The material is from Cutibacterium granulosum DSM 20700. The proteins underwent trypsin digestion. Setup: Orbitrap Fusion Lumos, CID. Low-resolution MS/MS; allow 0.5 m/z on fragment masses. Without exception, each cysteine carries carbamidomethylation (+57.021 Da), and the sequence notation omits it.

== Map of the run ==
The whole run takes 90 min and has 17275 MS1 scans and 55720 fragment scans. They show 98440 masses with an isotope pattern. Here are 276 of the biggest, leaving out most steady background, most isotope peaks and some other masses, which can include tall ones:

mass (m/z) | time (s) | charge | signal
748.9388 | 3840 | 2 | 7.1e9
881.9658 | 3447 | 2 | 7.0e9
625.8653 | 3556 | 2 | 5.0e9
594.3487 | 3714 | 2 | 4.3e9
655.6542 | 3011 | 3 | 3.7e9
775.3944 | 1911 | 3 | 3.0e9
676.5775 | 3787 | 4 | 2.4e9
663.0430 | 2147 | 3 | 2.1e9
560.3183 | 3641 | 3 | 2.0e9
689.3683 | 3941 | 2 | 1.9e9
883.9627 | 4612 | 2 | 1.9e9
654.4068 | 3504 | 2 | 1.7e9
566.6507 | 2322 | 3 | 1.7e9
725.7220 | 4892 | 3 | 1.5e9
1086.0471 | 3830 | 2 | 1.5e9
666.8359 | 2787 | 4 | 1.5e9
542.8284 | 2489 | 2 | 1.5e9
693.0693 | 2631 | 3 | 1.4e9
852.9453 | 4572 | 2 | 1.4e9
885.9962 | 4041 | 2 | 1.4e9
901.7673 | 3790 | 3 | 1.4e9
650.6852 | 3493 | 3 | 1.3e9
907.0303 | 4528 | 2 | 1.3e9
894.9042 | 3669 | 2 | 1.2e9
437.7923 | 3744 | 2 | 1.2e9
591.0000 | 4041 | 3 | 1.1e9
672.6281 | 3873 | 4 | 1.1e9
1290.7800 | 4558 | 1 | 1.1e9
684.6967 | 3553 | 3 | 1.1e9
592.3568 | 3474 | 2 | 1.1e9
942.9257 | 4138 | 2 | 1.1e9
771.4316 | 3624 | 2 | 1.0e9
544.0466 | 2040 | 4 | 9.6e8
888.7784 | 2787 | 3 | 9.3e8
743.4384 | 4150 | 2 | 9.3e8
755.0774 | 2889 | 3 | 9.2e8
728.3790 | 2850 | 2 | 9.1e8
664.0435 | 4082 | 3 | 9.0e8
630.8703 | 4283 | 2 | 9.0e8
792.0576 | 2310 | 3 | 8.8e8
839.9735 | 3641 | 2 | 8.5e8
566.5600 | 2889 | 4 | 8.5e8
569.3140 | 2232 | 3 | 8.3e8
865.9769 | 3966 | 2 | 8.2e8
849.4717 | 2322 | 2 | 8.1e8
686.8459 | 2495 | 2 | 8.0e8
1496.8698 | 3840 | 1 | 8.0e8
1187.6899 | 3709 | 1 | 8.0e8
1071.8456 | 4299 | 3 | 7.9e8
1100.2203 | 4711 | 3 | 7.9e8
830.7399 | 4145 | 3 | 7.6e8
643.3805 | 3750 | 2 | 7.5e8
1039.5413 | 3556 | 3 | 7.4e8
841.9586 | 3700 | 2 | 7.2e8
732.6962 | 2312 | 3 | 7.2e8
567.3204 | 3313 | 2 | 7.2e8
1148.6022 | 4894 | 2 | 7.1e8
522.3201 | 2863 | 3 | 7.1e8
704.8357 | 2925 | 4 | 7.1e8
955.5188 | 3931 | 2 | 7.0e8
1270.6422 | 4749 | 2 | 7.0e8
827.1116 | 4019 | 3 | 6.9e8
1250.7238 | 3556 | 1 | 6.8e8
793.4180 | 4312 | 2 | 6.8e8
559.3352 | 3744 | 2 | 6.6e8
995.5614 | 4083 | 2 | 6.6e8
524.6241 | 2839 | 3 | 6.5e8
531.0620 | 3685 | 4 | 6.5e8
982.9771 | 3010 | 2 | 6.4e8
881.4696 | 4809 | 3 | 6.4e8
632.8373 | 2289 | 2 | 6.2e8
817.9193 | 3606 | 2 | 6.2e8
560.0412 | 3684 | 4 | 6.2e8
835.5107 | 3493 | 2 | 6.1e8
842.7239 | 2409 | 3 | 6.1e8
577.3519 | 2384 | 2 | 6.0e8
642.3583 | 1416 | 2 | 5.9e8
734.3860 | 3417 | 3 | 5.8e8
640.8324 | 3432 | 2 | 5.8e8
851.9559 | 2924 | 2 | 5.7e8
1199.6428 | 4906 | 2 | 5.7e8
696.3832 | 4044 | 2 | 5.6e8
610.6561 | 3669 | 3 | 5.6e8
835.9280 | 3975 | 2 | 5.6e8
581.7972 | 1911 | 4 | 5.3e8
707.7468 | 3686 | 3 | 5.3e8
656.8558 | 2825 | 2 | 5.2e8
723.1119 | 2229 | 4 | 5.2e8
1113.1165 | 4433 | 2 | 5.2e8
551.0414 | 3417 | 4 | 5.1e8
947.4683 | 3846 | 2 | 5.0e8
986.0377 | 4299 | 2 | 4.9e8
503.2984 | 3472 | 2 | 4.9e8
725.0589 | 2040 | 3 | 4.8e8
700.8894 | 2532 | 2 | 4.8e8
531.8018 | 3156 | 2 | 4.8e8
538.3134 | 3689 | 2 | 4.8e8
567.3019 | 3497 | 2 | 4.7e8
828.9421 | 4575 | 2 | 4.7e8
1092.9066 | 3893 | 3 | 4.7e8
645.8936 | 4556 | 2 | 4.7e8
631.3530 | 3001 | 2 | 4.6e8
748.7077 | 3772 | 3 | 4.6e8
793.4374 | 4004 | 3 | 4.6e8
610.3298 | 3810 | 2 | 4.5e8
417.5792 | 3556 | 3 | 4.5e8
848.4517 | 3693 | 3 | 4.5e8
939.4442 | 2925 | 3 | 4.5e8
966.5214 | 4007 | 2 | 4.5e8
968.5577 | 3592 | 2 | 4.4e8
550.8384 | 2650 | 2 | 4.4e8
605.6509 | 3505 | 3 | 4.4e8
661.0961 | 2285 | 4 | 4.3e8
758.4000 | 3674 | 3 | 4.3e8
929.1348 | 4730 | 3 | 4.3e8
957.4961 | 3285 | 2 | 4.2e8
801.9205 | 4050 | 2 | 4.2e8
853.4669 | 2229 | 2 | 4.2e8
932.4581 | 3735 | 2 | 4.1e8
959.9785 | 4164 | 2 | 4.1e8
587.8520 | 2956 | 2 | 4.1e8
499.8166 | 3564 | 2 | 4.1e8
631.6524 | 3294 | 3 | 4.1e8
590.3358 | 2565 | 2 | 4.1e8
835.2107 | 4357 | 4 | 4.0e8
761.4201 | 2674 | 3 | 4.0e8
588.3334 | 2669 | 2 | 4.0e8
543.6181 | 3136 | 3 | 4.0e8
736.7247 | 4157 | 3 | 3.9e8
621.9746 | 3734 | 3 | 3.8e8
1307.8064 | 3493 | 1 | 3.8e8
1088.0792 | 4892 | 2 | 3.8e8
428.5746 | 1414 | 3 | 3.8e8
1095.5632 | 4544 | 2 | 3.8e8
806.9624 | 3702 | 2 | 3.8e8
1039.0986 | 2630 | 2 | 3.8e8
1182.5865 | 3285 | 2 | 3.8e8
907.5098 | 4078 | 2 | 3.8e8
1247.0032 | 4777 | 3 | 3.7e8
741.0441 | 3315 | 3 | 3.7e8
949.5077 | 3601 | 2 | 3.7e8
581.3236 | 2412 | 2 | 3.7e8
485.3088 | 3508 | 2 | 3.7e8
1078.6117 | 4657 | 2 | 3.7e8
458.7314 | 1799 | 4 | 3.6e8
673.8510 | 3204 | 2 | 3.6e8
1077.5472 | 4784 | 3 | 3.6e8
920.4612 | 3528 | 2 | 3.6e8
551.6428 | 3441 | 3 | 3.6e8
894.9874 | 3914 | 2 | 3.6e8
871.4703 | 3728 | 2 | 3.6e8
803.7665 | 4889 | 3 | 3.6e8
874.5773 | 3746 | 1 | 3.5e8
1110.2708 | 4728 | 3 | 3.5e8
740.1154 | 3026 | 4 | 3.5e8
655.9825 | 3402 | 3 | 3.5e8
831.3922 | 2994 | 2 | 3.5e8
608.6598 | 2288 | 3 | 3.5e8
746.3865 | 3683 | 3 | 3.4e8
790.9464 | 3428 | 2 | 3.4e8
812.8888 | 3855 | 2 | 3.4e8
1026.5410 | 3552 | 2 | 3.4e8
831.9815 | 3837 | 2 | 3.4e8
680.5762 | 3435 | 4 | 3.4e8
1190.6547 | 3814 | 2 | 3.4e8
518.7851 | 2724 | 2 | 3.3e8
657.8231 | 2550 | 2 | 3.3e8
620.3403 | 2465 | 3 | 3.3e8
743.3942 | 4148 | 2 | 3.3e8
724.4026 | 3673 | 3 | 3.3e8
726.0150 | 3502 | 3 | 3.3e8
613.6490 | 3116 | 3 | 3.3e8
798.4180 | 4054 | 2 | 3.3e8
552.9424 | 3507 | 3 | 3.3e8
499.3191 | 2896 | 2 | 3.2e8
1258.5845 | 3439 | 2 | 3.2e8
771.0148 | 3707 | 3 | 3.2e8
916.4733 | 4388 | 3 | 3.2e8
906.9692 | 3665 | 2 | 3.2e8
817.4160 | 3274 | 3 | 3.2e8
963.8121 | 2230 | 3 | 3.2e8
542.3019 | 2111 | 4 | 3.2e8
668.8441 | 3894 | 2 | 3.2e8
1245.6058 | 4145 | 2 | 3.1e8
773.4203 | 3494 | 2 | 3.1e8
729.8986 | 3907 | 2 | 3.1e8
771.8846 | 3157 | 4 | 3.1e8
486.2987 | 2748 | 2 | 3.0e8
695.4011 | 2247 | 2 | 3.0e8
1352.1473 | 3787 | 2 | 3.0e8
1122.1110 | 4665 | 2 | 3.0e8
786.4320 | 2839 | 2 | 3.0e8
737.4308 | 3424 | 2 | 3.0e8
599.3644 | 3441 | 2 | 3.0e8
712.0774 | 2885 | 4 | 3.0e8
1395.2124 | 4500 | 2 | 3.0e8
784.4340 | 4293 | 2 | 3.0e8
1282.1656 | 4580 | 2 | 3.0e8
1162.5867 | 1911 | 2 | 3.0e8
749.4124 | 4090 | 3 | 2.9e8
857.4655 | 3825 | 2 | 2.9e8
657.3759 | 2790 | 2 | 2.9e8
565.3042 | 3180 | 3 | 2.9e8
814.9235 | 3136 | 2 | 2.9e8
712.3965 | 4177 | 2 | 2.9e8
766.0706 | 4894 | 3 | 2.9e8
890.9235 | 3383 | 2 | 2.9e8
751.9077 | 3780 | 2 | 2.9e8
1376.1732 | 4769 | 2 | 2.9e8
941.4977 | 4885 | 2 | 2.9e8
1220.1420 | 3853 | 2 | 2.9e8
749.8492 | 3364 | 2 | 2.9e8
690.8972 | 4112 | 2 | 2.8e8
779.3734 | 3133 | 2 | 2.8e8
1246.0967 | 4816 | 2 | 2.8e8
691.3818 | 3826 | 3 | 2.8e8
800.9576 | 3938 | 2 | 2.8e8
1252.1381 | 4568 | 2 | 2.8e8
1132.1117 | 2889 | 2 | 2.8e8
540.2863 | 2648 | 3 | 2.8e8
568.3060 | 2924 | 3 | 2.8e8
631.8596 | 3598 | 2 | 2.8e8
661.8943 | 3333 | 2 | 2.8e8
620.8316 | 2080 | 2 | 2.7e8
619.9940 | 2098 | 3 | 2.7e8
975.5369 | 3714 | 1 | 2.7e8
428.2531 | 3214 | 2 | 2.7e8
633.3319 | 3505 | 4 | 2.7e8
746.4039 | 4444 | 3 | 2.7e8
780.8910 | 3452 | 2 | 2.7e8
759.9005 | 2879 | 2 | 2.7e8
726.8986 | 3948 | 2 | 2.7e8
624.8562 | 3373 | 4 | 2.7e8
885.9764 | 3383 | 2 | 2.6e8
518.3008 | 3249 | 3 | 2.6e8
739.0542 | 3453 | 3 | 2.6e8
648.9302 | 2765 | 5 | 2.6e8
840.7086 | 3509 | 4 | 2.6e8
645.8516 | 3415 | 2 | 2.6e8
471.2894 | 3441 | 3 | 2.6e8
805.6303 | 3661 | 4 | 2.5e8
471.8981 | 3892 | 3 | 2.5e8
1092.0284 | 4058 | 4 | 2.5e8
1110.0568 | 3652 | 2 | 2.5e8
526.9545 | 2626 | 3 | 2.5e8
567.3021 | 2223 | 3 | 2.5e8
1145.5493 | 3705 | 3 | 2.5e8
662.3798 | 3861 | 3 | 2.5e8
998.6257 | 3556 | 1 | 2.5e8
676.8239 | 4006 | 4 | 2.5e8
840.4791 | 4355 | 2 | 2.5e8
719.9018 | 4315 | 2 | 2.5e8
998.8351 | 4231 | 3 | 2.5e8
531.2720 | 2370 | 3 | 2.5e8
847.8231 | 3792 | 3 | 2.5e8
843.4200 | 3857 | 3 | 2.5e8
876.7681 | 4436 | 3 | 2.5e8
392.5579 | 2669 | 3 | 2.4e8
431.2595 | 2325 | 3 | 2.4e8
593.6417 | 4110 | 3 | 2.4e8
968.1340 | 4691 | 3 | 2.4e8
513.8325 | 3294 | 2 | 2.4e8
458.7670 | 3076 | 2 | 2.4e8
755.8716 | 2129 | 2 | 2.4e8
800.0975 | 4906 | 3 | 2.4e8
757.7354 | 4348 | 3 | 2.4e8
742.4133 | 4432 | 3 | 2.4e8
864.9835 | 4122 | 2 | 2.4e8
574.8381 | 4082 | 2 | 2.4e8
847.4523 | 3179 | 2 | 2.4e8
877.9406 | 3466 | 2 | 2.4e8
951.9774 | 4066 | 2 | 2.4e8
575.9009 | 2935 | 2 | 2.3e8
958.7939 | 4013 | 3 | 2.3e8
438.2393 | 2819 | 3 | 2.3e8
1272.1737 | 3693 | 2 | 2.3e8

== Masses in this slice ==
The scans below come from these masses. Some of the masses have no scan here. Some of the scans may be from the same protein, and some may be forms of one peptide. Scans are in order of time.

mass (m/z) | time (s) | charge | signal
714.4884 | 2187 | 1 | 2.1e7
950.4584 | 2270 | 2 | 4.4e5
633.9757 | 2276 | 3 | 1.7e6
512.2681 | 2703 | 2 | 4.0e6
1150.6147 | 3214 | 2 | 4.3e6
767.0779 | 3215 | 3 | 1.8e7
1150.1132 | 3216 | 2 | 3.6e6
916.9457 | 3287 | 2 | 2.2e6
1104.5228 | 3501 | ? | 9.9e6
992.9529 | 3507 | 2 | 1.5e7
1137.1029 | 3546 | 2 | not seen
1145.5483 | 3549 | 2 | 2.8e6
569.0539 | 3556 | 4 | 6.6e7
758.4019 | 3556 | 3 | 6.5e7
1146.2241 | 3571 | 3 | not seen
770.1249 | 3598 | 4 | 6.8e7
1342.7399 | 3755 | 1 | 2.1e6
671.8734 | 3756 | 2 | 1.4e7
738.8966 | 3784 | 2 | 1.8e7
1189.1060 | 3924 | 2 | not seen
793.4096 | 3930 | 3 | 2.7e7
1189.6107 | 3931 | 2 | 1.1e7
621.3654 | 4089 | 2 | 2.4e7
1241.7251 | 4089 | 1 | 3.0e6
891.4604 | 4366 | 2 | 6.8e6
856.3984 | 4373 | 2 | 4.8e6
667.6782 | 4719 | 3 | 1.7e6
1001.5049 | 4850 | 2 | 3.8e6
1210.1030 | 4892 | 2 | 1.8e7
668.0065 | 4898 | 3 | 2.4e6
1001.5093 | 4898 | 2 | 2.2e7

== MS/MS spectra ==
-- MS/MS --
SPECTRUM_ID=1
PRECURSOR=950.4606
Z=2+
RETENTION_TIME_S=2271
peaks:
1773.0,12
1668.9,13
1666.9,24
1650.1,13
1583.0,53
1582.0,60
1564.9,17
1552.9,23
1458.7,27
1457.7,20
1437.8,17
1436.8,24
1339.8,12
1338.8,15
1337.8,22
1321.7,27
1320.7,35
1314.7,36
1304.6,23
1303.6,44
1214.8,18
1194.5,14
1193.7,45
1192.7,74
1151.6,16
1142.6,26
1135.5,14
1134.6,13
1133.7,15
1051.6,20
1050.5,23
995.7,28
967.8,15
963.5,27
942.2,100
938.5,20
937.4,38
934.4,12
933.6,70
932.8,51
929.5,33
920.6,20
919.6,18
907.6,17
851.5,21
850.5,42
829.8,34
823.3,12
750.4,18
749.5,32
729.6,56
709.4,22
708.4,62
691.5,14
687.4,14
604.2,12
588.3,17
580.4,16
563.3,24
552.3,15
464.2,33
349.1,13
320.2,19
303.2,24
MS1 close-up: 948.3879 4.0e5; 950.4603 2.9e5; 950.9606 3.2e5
Fragment matches: 464.2 y4 | 552.3 a5 | 563.3 y5 | 580.4 b5 | 691.5 b6-NH3 | 708.4 b6 | 709.4 b6 13C | 729.6 y13(2+) | 749.5 y6 | 750.4 y6 13C | 829.8 y15(2+) | 850.5 y7 | 851.5 y7 13C | 919.6 b9-H2O | 937.4 b9 | 938.5 b9 13C | 963.5 y8 | 1050.5 b10 | 1133.7 b11-H2O | 1135.5 y10 | 1151.6 b11 | 1192.7 y11 | 1193.7 y11 13C | 1303.6 y12-NH3 | 1304.6 y12-NH3 13C | 1320.7 y12 | 1321.7 y12 13C | 1337.8 b12 | 1338.8 b12 13C | 1436.8 b13 | 1437.8 b13 13C | 1457.7 y13 | 1666.9 b15
Sequence: IETVHQGGDITWVDDSK
Reliability: firm

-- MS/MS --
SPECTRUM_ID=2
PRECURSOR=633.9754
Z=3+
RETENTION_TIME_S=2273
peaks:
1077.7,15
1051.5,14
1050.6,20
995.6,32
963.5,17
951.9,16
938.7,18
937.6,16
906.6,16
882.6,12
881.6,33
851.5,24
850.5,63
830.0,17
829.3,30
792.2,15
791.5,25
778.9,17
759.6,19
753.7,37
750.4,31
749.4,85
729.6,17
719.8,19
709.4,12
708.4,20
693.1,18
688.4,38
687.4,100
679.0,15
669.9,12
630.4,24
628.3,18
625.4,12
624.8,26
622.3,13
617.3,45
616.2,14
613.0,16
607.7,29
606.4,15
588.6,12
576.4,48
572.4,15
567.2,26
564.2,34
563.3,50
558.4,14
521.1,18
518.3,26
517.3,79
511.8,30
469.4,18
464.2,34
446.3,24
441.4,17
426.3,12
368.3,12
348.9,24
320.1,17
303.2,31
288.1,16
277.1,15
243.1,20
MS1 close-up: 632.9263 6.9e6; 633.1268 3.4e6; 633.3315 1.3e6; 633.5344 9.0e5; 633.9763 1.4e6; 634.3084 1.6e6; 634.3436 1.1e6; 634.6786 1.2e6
Same neutral mass as scan 1, at another charge and at about the same time. Shared peaks include that scan's b9, b10, y4, y5, y6, y7, y8 and y13(2+).
Fragment matches: 243.1 b2 | 464.2 y4 | 469.4 b9(2+) | 563.3 y5 | 576.4 b11(2+) | 628.3 precursor-H2O(3+) | 708.4 b6 | 729.6 y13(2+) | 749.4 y6 | 750.4 y6 13C | 778.9 y14(2+) | 829.3 y15(2+) | 850.5 y7 | 851.5 y7 13C | 937.6 b9 | 963.5 y8 | 1050.6 b10 | 1051.5 b10 13C
Sequence: IETVHQGGDITWVDDSK
Reliability: firm

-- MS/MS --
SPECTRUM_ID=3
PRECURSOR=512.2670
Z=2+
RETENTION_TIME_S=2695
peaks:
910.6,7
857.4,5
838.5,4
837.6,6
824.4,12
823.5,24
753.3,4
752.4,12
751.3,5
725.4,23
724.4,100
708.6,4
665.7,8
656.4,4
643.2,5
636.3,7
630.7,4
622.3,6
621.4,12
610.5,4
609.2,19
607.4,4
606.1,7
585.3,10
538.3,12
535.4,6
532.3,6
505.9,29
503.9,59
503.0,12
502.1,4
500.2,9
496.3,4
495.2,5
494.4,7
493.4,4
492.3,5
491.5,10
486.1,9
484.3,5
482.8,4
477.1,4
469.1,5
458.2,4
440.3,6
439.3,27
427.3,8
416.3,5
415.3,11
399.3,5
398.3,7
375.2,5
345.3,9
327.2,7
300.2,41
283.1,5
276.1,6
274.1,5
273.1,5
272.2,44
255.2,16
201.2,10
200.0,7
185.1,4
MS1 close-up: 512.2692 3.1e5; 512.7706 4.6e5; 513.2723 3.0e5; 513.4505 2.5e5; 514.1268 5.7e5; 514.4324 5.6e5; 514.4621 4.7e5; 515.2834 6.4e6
Fragment matches: 272.2 a2 | 300.2 b2 | 415.3 b3 | 439.3 y3 | 440.3 y3 13C | 486.1 b4 | 538.3 y4 | 585.3 b5 | 609.2 y5 | 724.4 y6 | 725.4 y6 13C | 837.6 y7 | 838.5 y7 13C
Sequence: WLDAVYTR
Reliability: firm

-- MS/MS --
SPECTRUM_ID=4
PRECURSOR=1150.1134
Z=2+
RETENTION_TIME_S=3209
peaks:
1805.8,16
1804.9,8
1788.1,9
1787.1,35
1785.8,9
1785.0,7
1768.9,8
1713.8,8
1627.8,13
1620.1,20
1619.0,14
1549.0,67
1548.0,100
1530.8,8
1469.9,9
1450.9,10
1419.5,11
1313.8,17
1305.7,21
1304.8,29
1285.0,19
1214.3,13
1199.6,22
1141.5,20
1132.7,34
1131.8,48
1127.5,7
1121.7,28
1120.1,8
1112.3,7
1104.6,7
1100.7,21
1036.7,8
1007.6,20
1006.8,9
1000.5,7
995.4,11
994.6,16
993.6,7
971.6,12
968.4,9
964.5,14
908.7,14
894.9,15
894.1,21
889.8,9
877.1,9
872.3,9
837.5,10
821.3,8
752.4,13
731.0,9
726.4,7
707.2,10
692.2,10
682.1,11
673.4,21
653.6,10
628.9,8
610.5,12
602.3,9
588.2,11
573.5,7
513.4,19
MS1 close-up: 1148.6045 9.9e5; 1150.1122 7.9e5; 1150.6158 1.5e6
Fragment matches: 513.4 b5 | 602.3 y6 | 610.5 b6 | 653.6 a7 | 673.4 y7 | 726.4 y14(2+) | 752.4 b8 | 894.1 y18(2+) | 968.4 b10-H2O | 971.6 y10 | 1007.6 y20(2+) | 1100.7 y11 or b11 | 1141.5 precursor-H2O(2+) | 1199.6 b12 or y12 | 1313.8 y13 | 1450.9 y14 | 1530.8 y15-NH3 | 1548.0 y15 | 1549.0 y15 13C | 1619.0 y16 | 1787.1 y18 | 1788.1 y18 13C
Sequence: VADVQPAAPHNVENALAAAALTR
Reliability: firm

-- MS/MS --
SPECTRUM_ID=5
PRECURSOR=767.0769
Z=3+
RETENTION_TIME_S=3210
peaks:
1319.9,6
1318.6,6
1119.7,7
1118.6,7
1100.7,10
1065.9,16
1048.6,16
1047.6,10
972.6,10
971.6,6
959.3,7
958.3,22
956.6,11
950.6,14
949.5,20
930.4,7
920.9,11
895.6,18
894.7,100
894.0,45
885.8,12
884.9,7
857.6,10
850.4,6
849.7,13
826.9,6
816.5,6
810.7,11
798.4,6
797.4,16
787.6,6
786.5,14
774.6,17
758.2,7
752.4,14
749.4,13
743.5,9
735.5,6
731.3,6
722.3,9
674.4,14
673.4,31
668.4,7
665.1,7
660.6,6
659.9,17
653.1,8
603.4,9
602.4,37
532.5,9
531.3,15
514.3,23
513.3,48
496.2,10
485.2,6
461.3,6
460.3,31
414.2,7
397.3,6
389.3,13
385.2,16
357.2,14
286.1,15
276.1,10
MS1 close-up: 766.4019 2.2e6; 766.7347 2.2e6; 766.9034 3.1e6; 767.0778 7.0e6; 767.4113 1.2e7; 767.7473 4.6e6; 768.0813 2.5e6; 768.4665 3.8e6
The same neutral mass as scan 4, in a different charge state and at about the same time. Recurring here: that scan's b5, b8, y6, y7, y10 and y18(2+).
Fragment matches: 276.1 y2 | 286.1 b3 | 385.2 b4 | 389.3 y3 | 460.3 y4 | 461.3 y4 13C | 485.2 a5 | 496.2 b5-NH3 | 513.3 b5 | 531.3 y5 | 602.4 y6 | 603.4 y6 13C | 665.1 b13(2+) | 673.4 y7 | 674.4 y7 13C | 722.3 b14(2+) | 735.5 b8-NH3 | 752.4 b8 | 774.6 y15(2+) | 786.5 y8 | 787.6 y8 13C | 849.7 b17(2+) | 857.6 y9 | 894.0 y18(2+) | 920.9 b19(2+) | 958.3 y19(2+) | 971.6 y10 | 1100.7 y11 or y22(2+)
Sequence: VADVQPAAPHNVENALAAAALTR
Reliability: firm

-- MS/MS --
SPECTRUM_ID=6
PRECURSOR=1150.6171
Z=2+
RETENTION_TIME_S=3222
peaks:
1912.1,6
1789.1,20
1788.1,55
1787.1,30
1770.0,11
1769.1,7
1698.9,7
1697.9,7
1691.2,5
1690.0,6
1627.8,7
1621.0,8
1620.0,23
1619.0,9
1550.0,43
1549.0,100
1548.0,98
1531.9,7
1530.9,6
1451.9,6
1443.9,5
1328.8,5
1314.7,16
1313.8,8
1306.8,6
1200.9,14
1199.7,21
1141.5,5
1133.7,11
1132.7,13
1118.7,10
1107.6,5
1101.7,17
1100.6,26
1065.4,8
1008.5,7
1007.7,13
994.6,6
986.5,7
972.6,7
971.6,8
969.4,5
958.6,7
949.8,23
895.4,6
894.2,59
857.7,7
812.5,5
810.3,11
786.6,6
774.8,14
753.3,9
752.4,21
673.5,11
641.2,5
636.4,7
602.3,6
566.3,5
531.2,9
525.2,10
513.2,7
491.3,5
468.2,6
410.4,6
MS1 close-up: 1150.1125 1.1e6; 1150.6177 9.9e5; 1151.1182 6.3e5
Against scan 5, this peptide measures about 1.01 Da heavier. The peaks in common include that scan's b8, y7, y8, y9 and y15(2+).
Fragment matches: 673.5 y7 | 752.4 b8 | 753.3 b8 13C | 774.8 y15(2+) | 786.6 y8 | 857.7 y9 | 949.8 y19-H2O(2+) | 986.5 b10 | 1100.6 b11 | 1101.7 y11 | 1199.7 b12 | 1314.7 y13 | 1328.8 b13 | 1443.9 b14 | 1451.9 y14 | 1530.9 y15-H2O | 1531.9 y15-NH3 | 1549.0 y15 | 1550.0 y15 13C | 1620.0 y16 | 1621.0 y16 13C | 1627.8 b16 | 1698.9 b17 | 1770.0 b18 | 1788.1 y18 | 1789.1 y18 13C | 1912.1 b20
Sequence: VADVQPAAPHNVEN[Deamidated]ALAAAALTR
Reliability: fair
Close rivals: VADVQPAAPHN[Deamidated]VENALAAAALTR [speculative]

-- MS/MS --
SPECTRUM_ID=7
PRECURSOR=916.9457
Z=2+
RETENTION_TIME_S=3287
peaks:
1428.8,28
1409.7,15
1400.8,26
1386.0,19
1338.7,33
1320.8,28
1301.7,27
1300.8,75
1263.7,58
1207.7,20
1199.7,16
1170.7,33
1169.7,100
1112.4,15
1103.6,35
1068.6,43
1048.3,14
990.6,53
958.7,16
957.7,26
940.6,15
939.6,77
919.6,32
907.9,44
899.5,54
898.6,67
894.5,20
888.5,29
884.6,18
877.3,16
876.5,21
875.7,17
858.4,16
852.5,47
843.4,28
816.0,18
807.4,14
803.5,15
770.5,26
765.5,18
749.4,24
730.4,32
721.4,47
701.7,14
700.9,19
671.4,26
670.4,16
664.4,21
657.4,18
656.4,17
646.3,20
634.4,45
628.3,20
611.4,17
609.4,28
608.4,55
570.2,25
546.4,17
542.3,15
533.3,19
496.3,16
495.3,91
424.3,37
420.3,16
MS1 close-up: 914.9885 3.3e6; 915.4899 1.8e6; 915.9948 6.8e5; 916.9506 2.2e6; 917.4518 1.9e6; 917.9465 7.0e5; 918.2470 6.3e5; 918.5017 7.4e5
Fragment matches: 424.3 y4 | 495.3 y5 | 496.3 y5 13C | 533.3 b5 | 608.4 y6 | 609.4 y6 13C | 646.3 b6-H2O | 664.4 b6 | 721.4 y7 | 765.5 b7 or y14(2+) | 816.0 y15(2+) | 852.5 y8 | 876.5 b8-H2O | 894.5 b8 | 907.9 precursor-H2O(2+) | 939.6 y9 | 940.6 y9 13C | 1068.6 y10 | 1112.4 b10 | 1169.7 y11 | 1170.7 y11 13C | 1207.7 b11-H2O | 1300.8 y12 | 1301.7 y12 13C | 1320.8 b12-H2O | 1338.7 b12 | 1409.7 b13 | 1428.8 y13
Sequence: TTTTQMTESMLIAGGYK
Reliability: firm

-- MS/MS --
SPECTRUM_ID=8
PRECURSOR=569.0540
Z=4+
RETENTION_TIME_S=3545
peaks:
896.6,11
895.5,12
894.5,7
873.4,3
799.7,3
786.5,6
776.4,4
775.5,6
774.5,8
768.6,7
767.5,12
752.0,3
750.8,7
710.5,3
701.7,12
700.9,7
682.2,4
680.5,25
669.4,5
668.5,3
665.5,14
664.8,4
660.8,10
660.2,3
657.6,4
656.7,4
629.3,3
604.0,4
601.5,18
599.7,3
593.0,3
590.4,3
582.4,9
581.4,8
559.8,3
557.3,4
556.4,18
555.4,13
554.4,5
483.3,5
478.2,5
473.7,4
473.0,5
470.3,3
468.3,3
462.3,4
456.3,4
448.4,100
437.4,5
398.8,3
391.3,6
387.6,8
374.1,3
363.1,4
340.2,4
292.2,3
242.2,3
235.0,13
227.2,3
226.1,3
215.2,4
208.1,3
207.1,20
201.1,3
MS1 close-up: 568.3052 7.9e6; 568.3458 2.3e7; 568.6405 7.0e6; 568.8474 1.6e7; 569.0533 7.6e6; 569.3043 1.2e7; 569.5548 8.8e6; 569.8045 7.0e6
Fragment matches: 207.1 a2 | 235.0 b2 | 292.2 b3 | 391.3 b4 | 478.2 b5 | 556.4 b12-H2O(2+) | 601.5 y11(2+) | 665.5 y12(2+) | 680.5 y20(3+) | 774.5 b8 | 873.4 b9
Sequence: SFGVSPQAVAQGLQNLHLGGHR
Reliability: good

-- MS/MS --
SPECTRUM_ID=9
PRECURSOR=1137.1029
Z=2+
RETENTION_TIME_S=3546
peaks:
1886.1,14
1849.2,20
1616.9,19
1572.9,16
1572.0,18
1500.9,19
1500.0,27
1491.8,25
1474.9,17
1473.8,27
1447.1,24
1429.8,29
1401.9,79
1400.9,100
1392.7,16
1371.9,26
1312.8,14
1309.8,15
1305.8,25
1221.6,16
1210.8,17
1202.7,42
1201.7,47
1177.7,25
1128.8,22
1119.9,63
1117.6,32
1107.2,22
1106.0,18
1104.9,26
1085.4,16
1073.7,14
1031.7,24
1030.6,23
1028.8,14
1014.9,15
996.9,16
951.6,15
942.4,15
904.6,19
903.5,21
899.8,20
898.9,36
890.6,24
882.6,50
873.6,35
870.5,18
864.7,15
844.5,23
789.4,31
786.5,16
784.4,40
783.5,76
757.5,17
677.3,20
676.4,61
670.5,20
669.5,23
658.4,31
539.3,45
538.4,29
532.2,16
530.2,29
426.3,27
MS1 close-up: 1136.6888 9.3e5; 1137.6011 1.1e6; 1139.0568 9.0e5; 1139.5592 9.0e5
Fragment matches: 426.3 y4 | 539.3 y5 | 658.4 y6-H2O | 676.4 y6 | 677.3 y6 13C | 757.5 b8-NH3 | 789.4 y7 | 873.6 b9 | 898.9 y17(2+) | 903.5 y8 | 1031.7 y9 | 1201.7 y11 | 1202.7 y11 13C | 1400.9 y13 | 1401.9 y13 13C | 1500.0 y14 | 1500.9 y14 13C
Sequence: SFGVSPQAVAQGLQNLHLGGHR
Reliability: firm

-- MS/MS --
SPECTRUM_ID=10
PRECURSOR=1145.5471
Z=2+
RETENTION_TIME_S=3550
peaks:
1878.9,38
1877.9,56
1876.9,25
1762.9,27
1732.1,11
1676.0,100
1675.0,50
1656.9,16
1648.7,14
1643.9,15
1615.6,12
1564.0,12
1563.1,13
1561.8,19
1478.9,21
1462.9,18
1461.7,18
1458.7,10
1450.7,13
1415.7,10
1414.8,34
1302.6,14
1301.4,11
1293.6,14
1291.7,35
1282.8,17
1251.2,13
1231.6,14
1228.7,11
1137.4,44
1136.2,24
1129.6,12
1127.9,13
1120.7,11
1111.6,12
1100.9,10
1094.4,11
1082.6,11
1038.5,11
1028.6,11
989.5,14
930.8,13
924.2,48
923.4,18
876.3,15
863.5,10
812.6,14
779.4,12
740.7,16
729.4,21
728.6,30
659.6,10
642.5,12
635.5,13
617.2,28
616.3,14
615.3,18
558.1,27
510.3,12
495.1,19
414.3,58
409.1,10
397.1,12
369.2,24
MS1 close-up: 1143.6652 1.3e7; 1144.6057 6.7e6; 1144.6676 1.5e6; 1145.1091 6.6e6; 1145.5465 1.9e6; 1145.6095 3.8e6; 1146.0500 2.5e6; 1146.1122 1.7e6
Fragment matches: 397.1 y4-NH3 | 414.3 y4 | 617.2 b5 | 642.5 y6 | 779.4 y7 | 1082.6 b10-H2O | 1137.4 precursor-NH3(2+) | 1291.7 y11 | 1461.7 y13 | 1462.9 y13 13C | 1648.7 b14 | 1656.9 y15-NH3 | 1876.9 b16
Sequence: SWQQSPDGLTYTFHLDPAAR
Reliability: good

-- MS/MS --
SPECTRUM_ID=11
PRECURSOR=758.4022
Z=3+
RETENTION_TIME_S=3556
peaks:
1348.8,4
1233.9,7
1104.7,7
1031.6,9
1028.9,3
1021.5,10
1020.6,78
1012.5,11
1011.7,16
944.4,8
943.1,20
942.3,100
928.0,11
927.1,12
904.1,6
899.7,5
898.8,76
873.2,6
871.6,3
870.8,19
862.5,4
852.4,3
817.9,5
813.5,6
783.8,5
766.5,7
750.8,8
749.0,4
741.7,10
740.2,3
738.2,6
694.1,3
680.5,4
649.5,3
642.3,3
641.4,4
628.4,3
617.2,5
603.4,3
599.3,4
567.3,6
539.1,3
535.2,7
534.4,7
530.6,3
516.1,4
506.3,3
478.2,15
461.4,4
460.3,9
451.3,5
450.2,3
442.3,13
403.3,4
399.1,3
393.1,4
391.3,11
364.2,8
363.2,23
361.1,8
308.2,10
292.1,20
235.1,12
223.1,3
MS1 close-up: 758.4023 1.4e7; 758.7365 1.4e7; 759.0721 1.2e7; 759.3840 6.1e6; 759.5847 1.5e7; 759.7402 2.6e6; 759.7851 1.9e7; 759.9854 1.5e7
The same neutral mass as scan 8, at another charge and at about the same time. The peaks in common include scan 8's b2, b3, b4 and b5.
Fragment matches: 235.1 b2 | 292.1 b3 | 363.2 a4 | 391.3 b4 | 460.3 b5-H2O | 461.4 b5-H2O 13C | 478.2 b5 | 750.8 y14(2+) | 898.8 y17(2+) | 942.3 y18(2+) | 944.4 b10 | 1031.6 y9
Sequence: SFGVSPQAVAQGLQNLHLGGHR
Reliability: good

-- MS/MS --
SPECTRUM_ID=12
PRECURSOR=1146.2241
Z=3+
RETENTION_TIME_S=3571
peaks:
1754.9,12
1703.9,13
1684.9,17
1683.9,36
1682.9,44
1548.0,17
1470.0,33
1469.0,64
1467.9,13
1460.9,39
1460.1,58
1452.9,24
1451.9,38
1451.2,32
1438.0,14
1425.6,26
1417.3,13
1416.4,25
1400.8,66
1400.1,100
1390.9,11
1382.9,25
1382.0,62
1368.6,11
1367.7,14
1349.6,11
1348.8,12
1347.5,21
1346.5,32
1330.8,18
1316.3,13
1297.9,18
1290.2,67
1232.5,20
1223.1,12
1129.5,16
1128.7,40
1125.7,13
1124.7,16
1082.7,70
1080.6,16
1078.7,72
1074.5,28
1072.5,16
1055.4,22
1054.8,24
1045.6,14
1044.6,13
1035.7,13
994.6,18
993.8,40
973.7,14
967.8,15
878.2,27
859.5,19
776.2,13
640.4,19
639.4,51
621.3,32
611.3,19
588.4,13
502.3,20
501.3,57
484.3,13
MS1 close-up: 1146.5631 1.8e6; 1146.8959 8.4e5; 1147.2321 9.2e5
Fragment matches: 484.3 b5-H2O or y4-NH3 | 501.3 y4 | 588.4 y5 | 611.3 a6 | 621.3 b6-H2O | 639.4 b6 | 640.4 b6 13C | 859.5 y8 | 878.2 y16(2+) | 993.8 b19(2+) | 1035.7 y19(2+) | 1054.8 b31(3+) | 1074.5 y31(3+) | 1078.7 b32(3+) | 1232.5 b24(2+) | 1346.5 b26(2+) | 1367.7 b14 | 1368.6 b14 13C | 1382.0 b27(2+) | 1390.9 y27-H2O(2+) | 1400.1 y27(2+) | 1416.4 b28-H2O(2+) | 1425.6 b28(2+) | 1451.9 y14 | 1452.9 y14 13C | 1469.0 b29(2+) | 1682.9 b17 | 1683.9 b17 13C | 1754.9 y16
Sequence: TDLATHPAGSGPYVVTDFRPGHSVDLASSPQAW
Reliability: good

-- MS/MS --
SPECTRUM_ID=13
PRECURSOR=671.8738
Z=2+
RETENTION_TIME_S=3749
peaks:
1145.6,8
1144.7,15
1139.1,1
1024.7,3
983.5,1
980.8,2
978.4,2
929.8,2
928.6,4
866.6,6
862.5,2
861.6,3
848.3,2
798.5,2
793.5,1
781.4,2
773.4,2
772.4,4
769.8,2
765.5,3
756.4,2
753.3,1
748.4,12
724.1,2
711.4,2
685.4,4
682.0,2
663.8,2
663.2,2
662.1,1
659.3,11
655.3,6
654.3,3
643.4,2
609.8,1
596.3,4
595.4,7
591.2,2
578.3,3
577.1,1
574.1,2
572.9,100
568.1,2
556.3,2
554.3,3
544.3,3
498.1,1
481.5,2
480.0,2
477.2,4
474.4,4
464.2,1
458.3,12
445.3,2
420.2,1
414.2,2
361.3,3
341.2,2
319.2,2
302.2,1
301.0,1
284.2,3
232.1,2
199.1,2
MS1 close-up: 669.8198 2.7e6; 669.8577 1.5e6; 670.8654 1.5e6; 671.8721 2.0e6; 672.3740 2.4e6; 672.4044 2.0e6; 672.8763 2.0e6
Fragment matches: 477.2 y5 | 572.9 y11(2+) | 578.3 y6 | 595.4 b5 | 748.4 y8 | 765.5 b7 | 861.6 y9 | 866.6 b8 | 1024.7 b10 | 1144.7 y11 | 1145.6 y11 13C
Sequence: VVPWLGITGTN[Deamidated]GK
Reliability: good

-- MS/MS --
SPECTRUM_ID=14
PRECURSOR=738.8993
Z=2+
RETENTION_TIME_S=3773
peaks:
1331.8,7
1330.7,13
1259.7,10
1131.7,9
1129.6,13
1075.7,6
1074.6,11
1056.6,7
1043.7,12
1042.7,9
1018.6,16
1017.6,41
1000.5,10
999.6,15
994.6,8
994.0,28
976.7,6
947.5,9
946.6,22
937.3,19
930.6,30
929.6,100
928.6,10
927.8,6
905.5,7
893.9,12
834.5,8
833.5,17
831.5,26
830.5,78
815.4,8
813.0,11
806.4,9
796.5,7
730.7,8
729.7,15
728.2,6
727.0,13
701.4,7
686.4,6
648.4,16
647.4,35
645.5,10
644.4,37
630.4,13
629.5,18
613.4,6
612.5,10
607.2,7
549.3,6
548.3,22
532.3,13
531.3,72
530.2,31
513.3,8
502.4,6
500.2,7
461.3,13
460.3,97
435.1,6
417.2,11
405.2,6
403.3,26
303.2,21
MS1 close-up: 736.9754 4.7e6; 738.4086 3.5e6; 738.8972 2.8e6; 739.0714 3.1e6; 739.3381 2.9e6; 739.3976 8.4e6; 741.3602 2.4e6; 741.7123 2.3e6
Fragment matches: 403.3 y4 | 417.2 b4-H2O | 435.1 b4 | 460.3 y5 | 461.3 y5 13C | 513.3 y6-H2O | 530.2 b5-H2O | 531.3 y6 | 532.3 y6 13C | 548.3 b5 | 549.3 b5 13C | 644.4 y7 | 645.5 y7 13C | 647.4 b6 | 648.4 b6 13C | 729.7 precursor-H2O(2+) | 815.4 b7-H2O | 830.5 y8 | 831.5 y8 13C | 833.5 b7 | 834.5 b7 13C | 928.6 b8-H2O | 929.6 y9 | 930.6 y9 13C | 946.6 b8 | 947.5 b8 13C | 999.6 b9-H2O | 1000.5 b9-H2O 13C | 1017.6 b9 | 1018.6 b9 13C | 1042.7 y10 | 1056.6 b10-H2O | 1074.6 b10 | 1075.7 b10 13C | 1129.6 y11 | 1131.7 b11 | 1259.7 b12 | 1330.7 b13 | 1331.8 b13 13C
Sequence: AFESIVWIAGGQAK
Reliability: firm

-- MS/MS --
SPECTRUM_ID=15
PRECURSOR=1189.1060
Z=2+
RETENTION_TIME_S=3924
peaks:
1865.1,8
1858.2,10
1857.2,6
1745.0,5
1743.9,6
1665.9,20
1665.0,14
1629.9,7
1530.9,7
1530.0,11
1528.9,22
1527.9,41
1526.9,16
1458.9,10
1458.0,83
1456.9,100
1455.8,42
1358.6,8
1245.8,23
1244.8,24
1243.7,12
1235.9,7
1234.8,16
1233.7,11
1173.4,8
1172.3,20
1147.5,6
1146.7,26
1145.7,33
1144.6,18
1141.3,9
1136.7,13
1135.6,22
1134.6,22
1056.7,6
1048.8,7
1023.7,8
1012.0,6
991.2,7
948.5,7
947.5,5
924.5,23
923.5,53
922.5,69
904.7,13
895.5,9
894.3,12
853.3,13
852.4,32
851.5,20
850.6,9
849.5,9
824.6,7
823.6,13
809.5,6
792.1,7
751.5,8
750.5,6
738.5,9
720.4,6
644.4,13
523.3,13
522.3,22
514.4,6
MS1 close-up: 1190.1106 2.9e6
Fragment matches: 514.4 b5 | 522.3 y4 | 750.5 y6 | 823.6 y15-H2O(2+) or a8 | 849.5 y7 | 851.5 b8 | 922.5 b9 | 948.5 y8 | 1023.7 y19-H2O(2+) | 1134.6 b11 | 1144.6 y10 | 1233.7 b12 | 1243.7 y11 | 1455.8 y13 | 1526.9 y14
Sequence: IAESLAEHAPDVPVVVLDTMDR
Reliability: good

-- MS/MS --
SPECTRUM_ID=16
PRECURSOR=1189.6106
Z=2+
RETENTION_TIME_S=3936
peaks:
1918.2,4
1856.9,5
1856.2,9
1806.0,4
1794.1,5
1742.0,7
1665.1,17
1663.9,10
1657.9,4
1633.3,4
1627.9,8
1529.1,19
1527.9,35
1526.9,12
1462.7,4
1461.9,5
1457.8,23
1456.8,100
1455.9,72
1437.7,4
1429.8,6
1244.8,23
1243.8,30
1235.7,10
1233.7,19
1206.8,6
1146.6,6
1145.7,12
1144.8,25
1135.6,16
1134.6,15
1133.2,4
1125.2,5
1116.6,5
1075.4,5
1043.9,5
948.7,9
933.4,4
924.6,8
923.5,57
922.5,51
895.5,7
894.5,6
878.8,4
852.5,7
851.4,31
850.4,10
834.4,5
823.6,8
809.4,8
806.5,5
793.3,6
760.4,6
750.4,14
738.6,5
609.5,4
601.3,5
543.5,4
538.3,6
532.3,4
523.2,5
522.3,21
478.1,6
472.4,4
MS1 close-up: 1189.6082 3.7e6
Fragment matches: 522.3 y4 | 523.2 y4 13C | 750.4 y6 | 823.6 a8 or y15-H2O(2+) | 851.4 b8 | 852.5 b8 13C | 894.5 a9 | 922.5 b9 | 923.5 y17-H2O(2+) | 948.7 y8 | 1116.6 b11-H2O | 1134.6 b11 | 1144.8 y10 | 1145.7 y10 13C | 1233.7 b12 | 1243.8 y11 | 1244.8 y11 13C | 1429.8 b14 | 1437.7 y13-H2O | 1455.9 y13 | 1526.9 y14 | 1627.9 b16 | 1663.9 y15 | 1856.2 b18
Sequence: IAESLAEHAPDVPVVVLDTMDR as its M+1 isotope
Reliability: good

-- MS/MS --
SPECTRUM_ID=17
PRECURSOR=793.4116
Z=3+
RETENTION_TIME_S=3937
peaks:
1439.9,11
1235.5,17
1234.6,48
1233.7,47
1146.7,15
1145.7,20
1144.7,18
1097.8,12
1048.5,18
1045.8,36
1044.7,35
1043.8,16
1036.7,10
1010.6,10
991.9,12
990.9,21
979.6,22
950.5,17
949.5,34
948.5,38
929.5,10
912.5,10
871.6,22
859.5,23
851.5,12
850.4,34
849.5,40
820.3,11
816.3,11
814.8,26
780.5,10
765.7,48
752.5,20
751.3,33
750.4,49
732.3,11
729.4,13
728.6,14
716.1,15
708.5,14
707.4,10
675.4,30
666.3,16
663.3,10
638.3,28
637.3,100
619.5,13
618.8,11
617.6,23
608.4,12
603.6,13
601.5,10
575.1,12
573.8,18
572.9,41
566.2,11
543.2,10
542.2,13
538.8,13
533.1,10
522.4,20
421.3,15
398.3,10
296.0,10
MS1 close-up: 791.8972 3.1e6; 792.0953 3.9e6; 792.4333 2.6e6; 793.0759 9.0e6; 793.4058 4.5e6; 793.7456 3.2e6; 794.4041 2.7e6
Fragment matches: 421.3 y3 | 522.4 y4 | 572.9 y10(2+) | 608.4 b12-H2O(2+) | 617.6 b12(2+) | 637.3 y5 | 638.3 y5 13C | 728.6 y13(2+) | 750.4 y6 | 814.8 b16(2+) | 849.5 y7 | 948.5 y8 | 1044.7 b20(2+) | 1144.7 y10 | 1233.7 b12
Sequence: IAESLAEHAPDVPVVVLDTMDR as its M+1 isotope
Reliability: firm

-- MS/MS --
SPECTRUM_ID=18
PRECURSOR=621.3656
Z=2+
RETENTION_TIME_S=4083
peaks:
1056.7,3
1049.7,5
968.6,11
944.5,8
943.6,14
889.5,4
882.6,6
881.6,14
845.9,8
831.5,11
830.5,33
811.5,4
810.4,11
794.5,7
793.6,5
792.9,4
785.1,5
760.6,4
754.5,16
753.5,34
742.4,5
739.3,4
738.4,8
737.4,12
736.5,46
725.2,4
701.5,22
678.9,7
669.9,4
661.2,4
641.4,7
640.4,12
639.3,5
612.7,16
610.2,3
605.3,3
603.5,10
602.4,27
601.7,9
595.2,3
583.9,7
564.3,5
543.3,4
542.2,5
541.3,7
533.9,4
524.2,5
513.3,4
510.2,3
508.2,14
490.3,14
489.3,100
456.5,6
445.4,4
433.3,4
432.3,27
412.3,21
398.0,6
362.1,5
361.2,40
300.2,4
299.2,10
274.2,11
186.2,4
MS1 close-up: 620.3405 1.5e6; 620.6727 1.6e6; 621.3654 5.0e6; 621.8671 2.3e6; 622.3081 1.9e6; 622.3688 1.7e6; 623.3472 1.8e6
Fragment matches: 186.2 b2 | 274.2 y2 | 299.2 b3 | 361.2 y3 | 362.1 y3 13C | 412.3 b4 | 432.3 y4 | 433.3 y4 13C | 489.3 y5 | 490.3 y5 13C | 513.3 a5 | 524.2 b5-NH3 | 541.3 b5 | 602.4 y6 | 603.5 y6 13C | 612.7 precursor-H2O(2+) | 640.4 b6 | 701.5 y7 | 736.5 b7-NH3 | 737.4 b7-NH3 13C | 753.5 b7 | 754.5 b7 13C | 810.4 b8 | 811.5 b8 13C | 830.5 y8 | 831.5 y8 13C | 881.6 b9 | 882.6 b9 13C | 943.6 y9 | 944.5 y9 13C | 968.6 b10 | 1049.7 b11-H2O | 1056.7 y10
Sequence: ANLLEVLGASVR
Reliability: firm

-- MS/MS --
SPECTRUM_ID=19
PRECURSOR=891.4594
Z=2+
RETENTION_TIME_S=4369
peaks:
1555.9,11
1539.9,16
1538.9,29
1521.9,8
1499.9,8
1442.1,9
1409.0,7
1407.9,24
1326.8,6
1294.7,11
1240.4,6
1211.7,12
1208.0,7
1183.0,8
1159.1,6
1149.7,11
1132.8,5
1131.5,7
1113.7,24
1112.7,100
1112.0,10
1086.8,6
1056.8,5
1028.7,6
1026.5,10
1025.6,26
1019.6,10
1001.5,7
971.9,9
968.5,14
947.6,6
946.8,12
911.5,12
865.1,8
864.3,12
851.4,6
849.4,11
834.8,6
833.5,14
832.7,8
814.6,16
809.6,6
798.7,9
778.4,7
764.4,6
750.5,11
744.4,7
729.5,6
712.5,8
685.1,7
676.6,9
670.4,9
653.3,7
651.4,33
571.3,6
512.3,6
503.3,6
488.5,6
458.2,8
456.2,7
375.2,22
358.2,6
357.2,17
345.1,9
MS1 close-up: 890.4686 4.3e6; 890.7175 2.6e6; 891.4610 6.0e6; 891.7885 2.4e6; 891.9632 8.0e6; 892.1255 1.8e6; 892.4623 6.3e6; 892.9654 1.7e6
Fragment matches: 357.2 y3-H2O | 375.2 y3 | 456.2 b4 | 488.5 y4 | 571.3 b5 | 651.4 y5 | 653.3 b6-NH3 | 670.4 b6 | 712.5 y13-H2O(2+) | 729.5 a7 | 764.4 y6 | 778.4 y14(2+) | 814.6 b8 | 911.5 y7 | 968.5 y8 | 1001.5 b10-NH3 | 1025.6 y9 | 1026.5 y9 13C | 1112.7 y10 | 1131.5 b11 | 1211.7 y11 | 1294.7 b12 | 1326.8 y12 | 1407.9 b13 | 1409.0 b13 13C | 1521.9 b14-NH3 | 1538.9 b14 | 1539.9 b14 13C | 1555.9 y14
Sequence: ILNDDVSGGFLYLMPK
Reliability: firm

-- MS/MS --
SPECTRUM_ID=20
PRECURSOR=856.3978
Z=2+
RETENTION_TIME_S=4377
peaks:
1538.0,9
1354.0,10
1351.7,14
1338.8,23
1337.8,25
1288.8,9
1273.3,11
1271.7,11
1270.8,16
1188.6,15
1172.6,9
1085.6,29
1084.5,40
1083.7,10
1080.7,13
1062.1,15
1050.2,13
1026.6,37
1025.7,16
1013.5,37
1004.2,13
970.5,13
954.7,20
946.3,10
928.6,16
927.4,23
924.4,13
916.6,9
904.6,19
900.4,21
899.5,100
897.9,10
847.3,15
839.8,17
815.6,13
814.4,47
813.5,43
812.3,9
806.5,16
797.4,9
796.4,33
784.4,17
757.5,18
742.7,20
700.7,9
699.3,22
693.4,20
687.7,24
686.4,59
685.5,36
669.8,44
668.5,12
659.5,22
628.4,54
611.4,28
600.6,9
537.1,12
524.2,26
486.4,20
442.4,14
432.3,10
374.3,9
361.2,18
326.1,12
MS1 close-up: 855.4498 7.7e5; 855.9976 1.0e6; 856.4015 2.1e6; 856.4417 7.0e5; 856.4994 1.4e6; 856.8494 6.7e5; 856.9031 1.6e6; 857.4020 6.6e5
Fragment matches: 361.2 y2 | 442.4 b4 | 524.2 y3 | 611.4 b5-NH3 | 628.4 b5 | 699.3 b6 | 742.7 y11(2+) | 784.4 y5-H2O | 796.4 b7-NH3 | 797.4 b7-NH3 13C | 813.5 b7 | 847.3 precursor-H2O(2+) | 899.5 y6 | 900.4 y6 13C | 1013.5 y7 | 1084.5 y8 | 1085.6 y8 13C | 1188.6 b10 | 1270.8 y9 | 1271.7 y9 13C | 1351.7 b11
Sequence: DIVNWANPDYYWR
Reliability: firm

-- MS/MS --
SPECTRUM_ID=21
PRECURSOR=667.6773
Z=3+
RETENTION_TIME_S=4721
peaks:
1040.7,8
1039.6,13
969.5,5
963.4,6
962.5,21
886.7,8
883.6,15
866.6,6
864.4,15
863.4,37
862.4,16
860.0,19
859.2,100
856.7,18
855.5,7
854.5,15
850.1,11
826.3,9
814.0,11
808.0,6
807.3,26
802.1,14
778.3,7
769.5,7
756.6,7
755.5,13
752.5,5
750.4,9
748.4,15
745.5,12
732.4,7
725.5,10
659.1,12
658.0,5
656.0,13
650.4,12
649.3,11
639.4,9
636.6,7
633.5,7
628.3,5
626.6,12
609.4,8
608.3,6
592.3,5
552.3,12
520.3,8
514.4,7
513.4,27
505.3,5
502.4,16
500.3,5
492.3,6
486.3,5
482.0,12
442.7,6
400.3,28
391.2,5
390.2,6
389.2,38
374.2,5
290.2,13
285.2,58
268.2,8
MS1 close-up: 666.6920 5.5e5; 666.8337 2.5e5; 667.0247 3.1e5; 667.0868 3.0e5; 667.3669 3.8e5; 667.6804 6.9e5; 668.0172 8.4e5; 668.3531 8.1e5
Fragment matches: 268.2 b3-NH3 | 285.2 b3 | 290.2 y2 | 389.2 y3 | 390.2 y3 13C | 482.0 y8(2+) | 502.4 y4 | 520.3 b11(2+) | 552.3 b6 | 633.5 y5 | 639.4 b7 | 725.5 y13(2+) | 748.4 y6 | 750.4 b15(2+) | 752.5 b8-H2O | 807.3 b16(2+) | 850.1 y16-H2O(2+) | 856.7 b17(2+) | 859.2 y16(2+) | 863.4 y7 | 864.4 y7 13C | 883.6 b9 | 962.5 y8 | 963.4 y8 13C | 1039.6 b11 | 1040.7 b11 13C
Sequence: NGIPGLSMIGVVDDMIVDR
Reliability: firm

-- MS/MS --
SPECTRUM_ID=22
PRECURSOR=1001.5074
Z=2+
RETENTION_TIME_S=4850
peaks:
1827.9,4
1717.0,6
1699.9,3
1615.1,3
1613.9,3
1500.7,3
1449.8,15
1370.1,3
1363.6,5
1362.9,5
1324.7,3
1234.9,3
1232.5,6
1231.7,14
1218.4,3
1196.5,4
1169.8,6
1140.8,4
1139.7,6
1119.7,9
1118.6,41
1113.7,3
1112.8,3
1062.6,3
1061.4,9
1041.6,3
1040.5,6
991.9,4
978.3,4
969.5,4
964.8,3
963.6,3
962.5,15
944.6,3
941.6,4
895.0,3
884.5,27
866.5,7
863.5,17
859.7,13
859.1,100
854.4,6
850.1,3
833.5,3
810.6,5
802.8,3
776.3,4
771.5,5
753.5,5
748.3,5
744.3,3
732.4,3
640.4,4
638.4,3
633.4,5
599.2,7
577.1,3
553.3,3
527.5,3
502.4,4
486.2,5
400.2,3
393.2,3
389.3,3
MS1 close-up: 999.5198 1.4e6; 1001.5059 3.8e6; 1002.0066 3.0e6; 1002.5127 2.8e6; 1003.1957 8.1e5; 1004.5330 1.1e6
Relative to scan 21, the neutral mass is about 0.99 Da heavier. Shared peaks include that scan's y3, y4, y5, y6, y7, y8 and y16(2+).
Fragment matches: 389.3 y3 | 502.4 y4 | 553.3 b6 | 633.4 y5 | 640.4 b7 | 748.3 y6 | 753.5 b8-H2O | 771.5 b8 | 810.6 y15(2+) | 859.1 y16(2+) | 863.5 y7 | 866.5 b9-H2O | 884.5 b9 | 941.6 b10 | 962.5 y8 | 963.6 y8 13C | 1040.5 b11 | 1041.6 b11 13C | 1061.4 y9 | 1062.6 y9 13C | 1118.6 y10 | 1119.7 y10 13C | 1139.7 b12 | 1140.8 b12 13C | 1231.7 y11 | 1362.9 y12 | 1449.8 y13 | 1500.7 b15 | 1613.9 b16 | 1615.1 b16 13C | 1699.9 y16-NH3 | 1717.0 y16 | 1827.9 b18
Sequence: N[Deamidated]GIPGLSMIGVVDDMIVDR
Reliability: firm

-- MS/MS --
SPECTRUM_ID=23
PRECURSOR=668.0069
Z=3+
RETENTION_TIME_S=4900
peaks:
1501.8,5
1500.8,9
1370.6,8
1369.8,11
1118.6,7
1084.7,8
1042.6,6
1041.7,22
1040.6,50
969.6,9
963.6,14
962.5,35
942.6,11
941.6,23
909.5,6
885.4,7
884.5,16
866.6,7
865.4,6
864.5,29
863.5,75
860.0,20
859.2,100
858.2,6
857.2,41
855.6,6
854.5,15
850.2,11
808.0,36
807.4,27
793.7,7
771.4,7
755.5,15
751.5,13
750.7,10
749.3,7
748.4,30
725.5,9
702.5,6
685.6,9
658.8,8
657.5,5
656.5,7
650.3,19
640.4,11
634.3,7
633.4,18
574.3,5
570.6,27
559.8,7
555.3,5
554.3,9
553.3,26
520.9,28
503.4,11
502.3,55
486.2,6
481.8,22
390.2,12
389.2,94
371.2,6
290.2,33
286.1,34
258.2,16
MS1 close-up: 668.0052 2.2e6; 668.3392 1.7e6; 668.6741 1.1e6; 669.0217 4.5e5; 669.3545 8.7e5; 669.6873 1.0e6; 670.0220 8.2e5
The same neutral mass as scan 22, at another charge. Shared peaks include scan 22's y3, y4, y5, y6, y7, y8, y10 and y16(2+).
Fragment matches: 258.2 a3 | 286.1 b3 | 290.2 y2 | 371.2 y3-H2O | 389.2 y3 | 390.2 y3 13C | 481.8 y8(2+) | 502.3 y4 | 503.4 y4 13C | 520.9 b11(2+) | 553.3 b6 | 554.3 b6 13C | 559.8 y10(2+) | 570.6 b12(2+) | 633.4 y5 | 634.3 y5 13C | 640.4 b7 | 685.6 b14(2+) | 725.5 y13(2+) | 748.4 y6 | 749.3 y6 13C | 750.7 b15(2+) | 771.4 b8 | 807.4 b16(2+) | 850.2 y16-H2O(2+) | 857.2 b17(2+) | 859.2 y16(2+) | 863.5 y7 | 864.5 y7 13C | 884.5 b9 | 885.4 b9 13C | 941.6 b10 | 942.6 b10 13C | 962.5 y8 | 963.6 y8 13C | 1040.6 b11 | 1041.7 b11 13C | 1118.6 y10 | 1369.8 b14 | 1370.6 b14 13C | 1500.8 b15 | 1501.8 b15 13C
Sequence: N[Deamidated]GIPGLSMIGVVDDMIVDR
Reliability: good

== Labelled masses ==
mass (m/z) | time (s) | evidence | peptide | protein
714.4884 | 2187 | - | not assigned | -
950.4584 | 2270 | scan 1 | IETVHQGGDITWVDDSK | murD
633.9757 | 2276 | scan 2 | IETVHQGGDITWVDDSK | murD
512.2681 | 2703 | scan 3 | WLDAVYTR | ABC transporter substrate-binding protein (A0A9X5LUQ7)
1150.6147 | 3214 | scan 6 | VADVQPAAPHNVEN[Deamidated]ALAAAALTR (uncertain) | murD
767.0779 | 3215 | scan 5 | VADVQPAAPHNVENALAAAALTR | murD
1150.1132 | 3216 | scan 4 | VADVQPAAPHNVENALAAAALTR | murD
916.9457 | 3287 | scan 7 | TTTTQMTESMLIAGGYK | murD
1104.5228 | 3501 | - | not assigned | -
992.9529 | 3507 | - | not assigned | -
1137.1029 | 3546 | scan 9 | SFGVSPQAVAQGLQNLHLGGHR | murD
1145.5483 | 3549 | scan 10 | SWQQSPDGLTYTFHLDPAAR | ABC transporter substrate-binding protein (A0A9X5LUQ7)
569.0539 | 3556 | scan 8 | SFGVSPQAVAQGLQNLHLGGHR | murD
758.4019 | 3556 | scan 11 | SFGVSPQAVAQGLQNLHLGGHR | murD
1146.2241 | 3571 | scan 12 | TDLATHPAGSGPYVVTDFRPGHSVDLASSPQAW | ABC transporter substrate-binding protein (A0A9X5LUQ7)
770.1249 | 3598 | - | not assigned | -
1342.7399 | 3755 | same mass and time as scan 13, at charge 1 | VVPWLGITGTN[Deamidated]GK | murD
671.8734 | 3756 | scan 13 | VVPWLGITGTN[Deamidated]GK | murD
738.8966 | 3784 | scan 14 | AFESIVWIAGGQAK | murD
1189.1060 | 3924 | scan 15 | IAESLAEHAPDVPVVVLDTMDR | murD
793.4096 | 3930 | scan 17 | IAESLAEHAPDVPVVVLDTMDR as its M+1 isotope | murD
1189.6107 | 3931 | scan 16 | IAESLAEHAPDVPVVVLDTMDR as its M+1 isotope | murD
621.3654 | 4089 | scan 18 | ANLLEVLGASVR | murD
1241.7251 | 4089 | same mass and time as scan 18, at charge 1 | ANLLEVLGASVR | murD
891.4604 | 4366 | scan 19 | ILNDDVSGGFLYLMPK | ABC transporter substrate-binding protein (A0A9X5LUQ7)
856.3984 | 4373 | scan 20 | DIVNWANPDYYWR | ABC transporter substrate-binding protein (A0A9X5LUQ7)
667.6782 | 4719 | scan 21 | NGIPGLSMIGVVDDMIVDR | murD
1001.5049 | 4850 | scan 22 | N[Deamidated]GIPGLSMIGVVDDMIVDR | murD
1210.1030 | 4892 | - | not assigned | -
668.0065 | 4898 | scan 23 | N[Deamidated]GIPGLSMIGVVDDMIVDR | murD
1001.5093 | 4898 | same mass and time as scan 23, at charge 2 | N[Deamidated]GIPGLSMIGVVDDMIVDR | murD

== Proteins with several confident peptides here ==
- Scans 1, 2, 4, 5, 6, 7, 8, 9, 11, 13, 14, 15, 16, 17, 18, 21, 22 and 23: 9 peptides of UDP-N-acetylmuramoylalanine--D-glutamate ligase (murD, A0A9X5LUX9). These scans cover residues 63-74, 129-158, 269-287, 303-364, 377-390 and 418-439 of its 500 residues.
- Scans 3, 10, 12, 19 and 20: 5 peptides of ABC transporter substrate-binding protein (L860_03745, A0A9X5LUQ7). These scans cover residues 93-112, 186-218, 399-406, 421-433 and 464-479 of its 508 residues.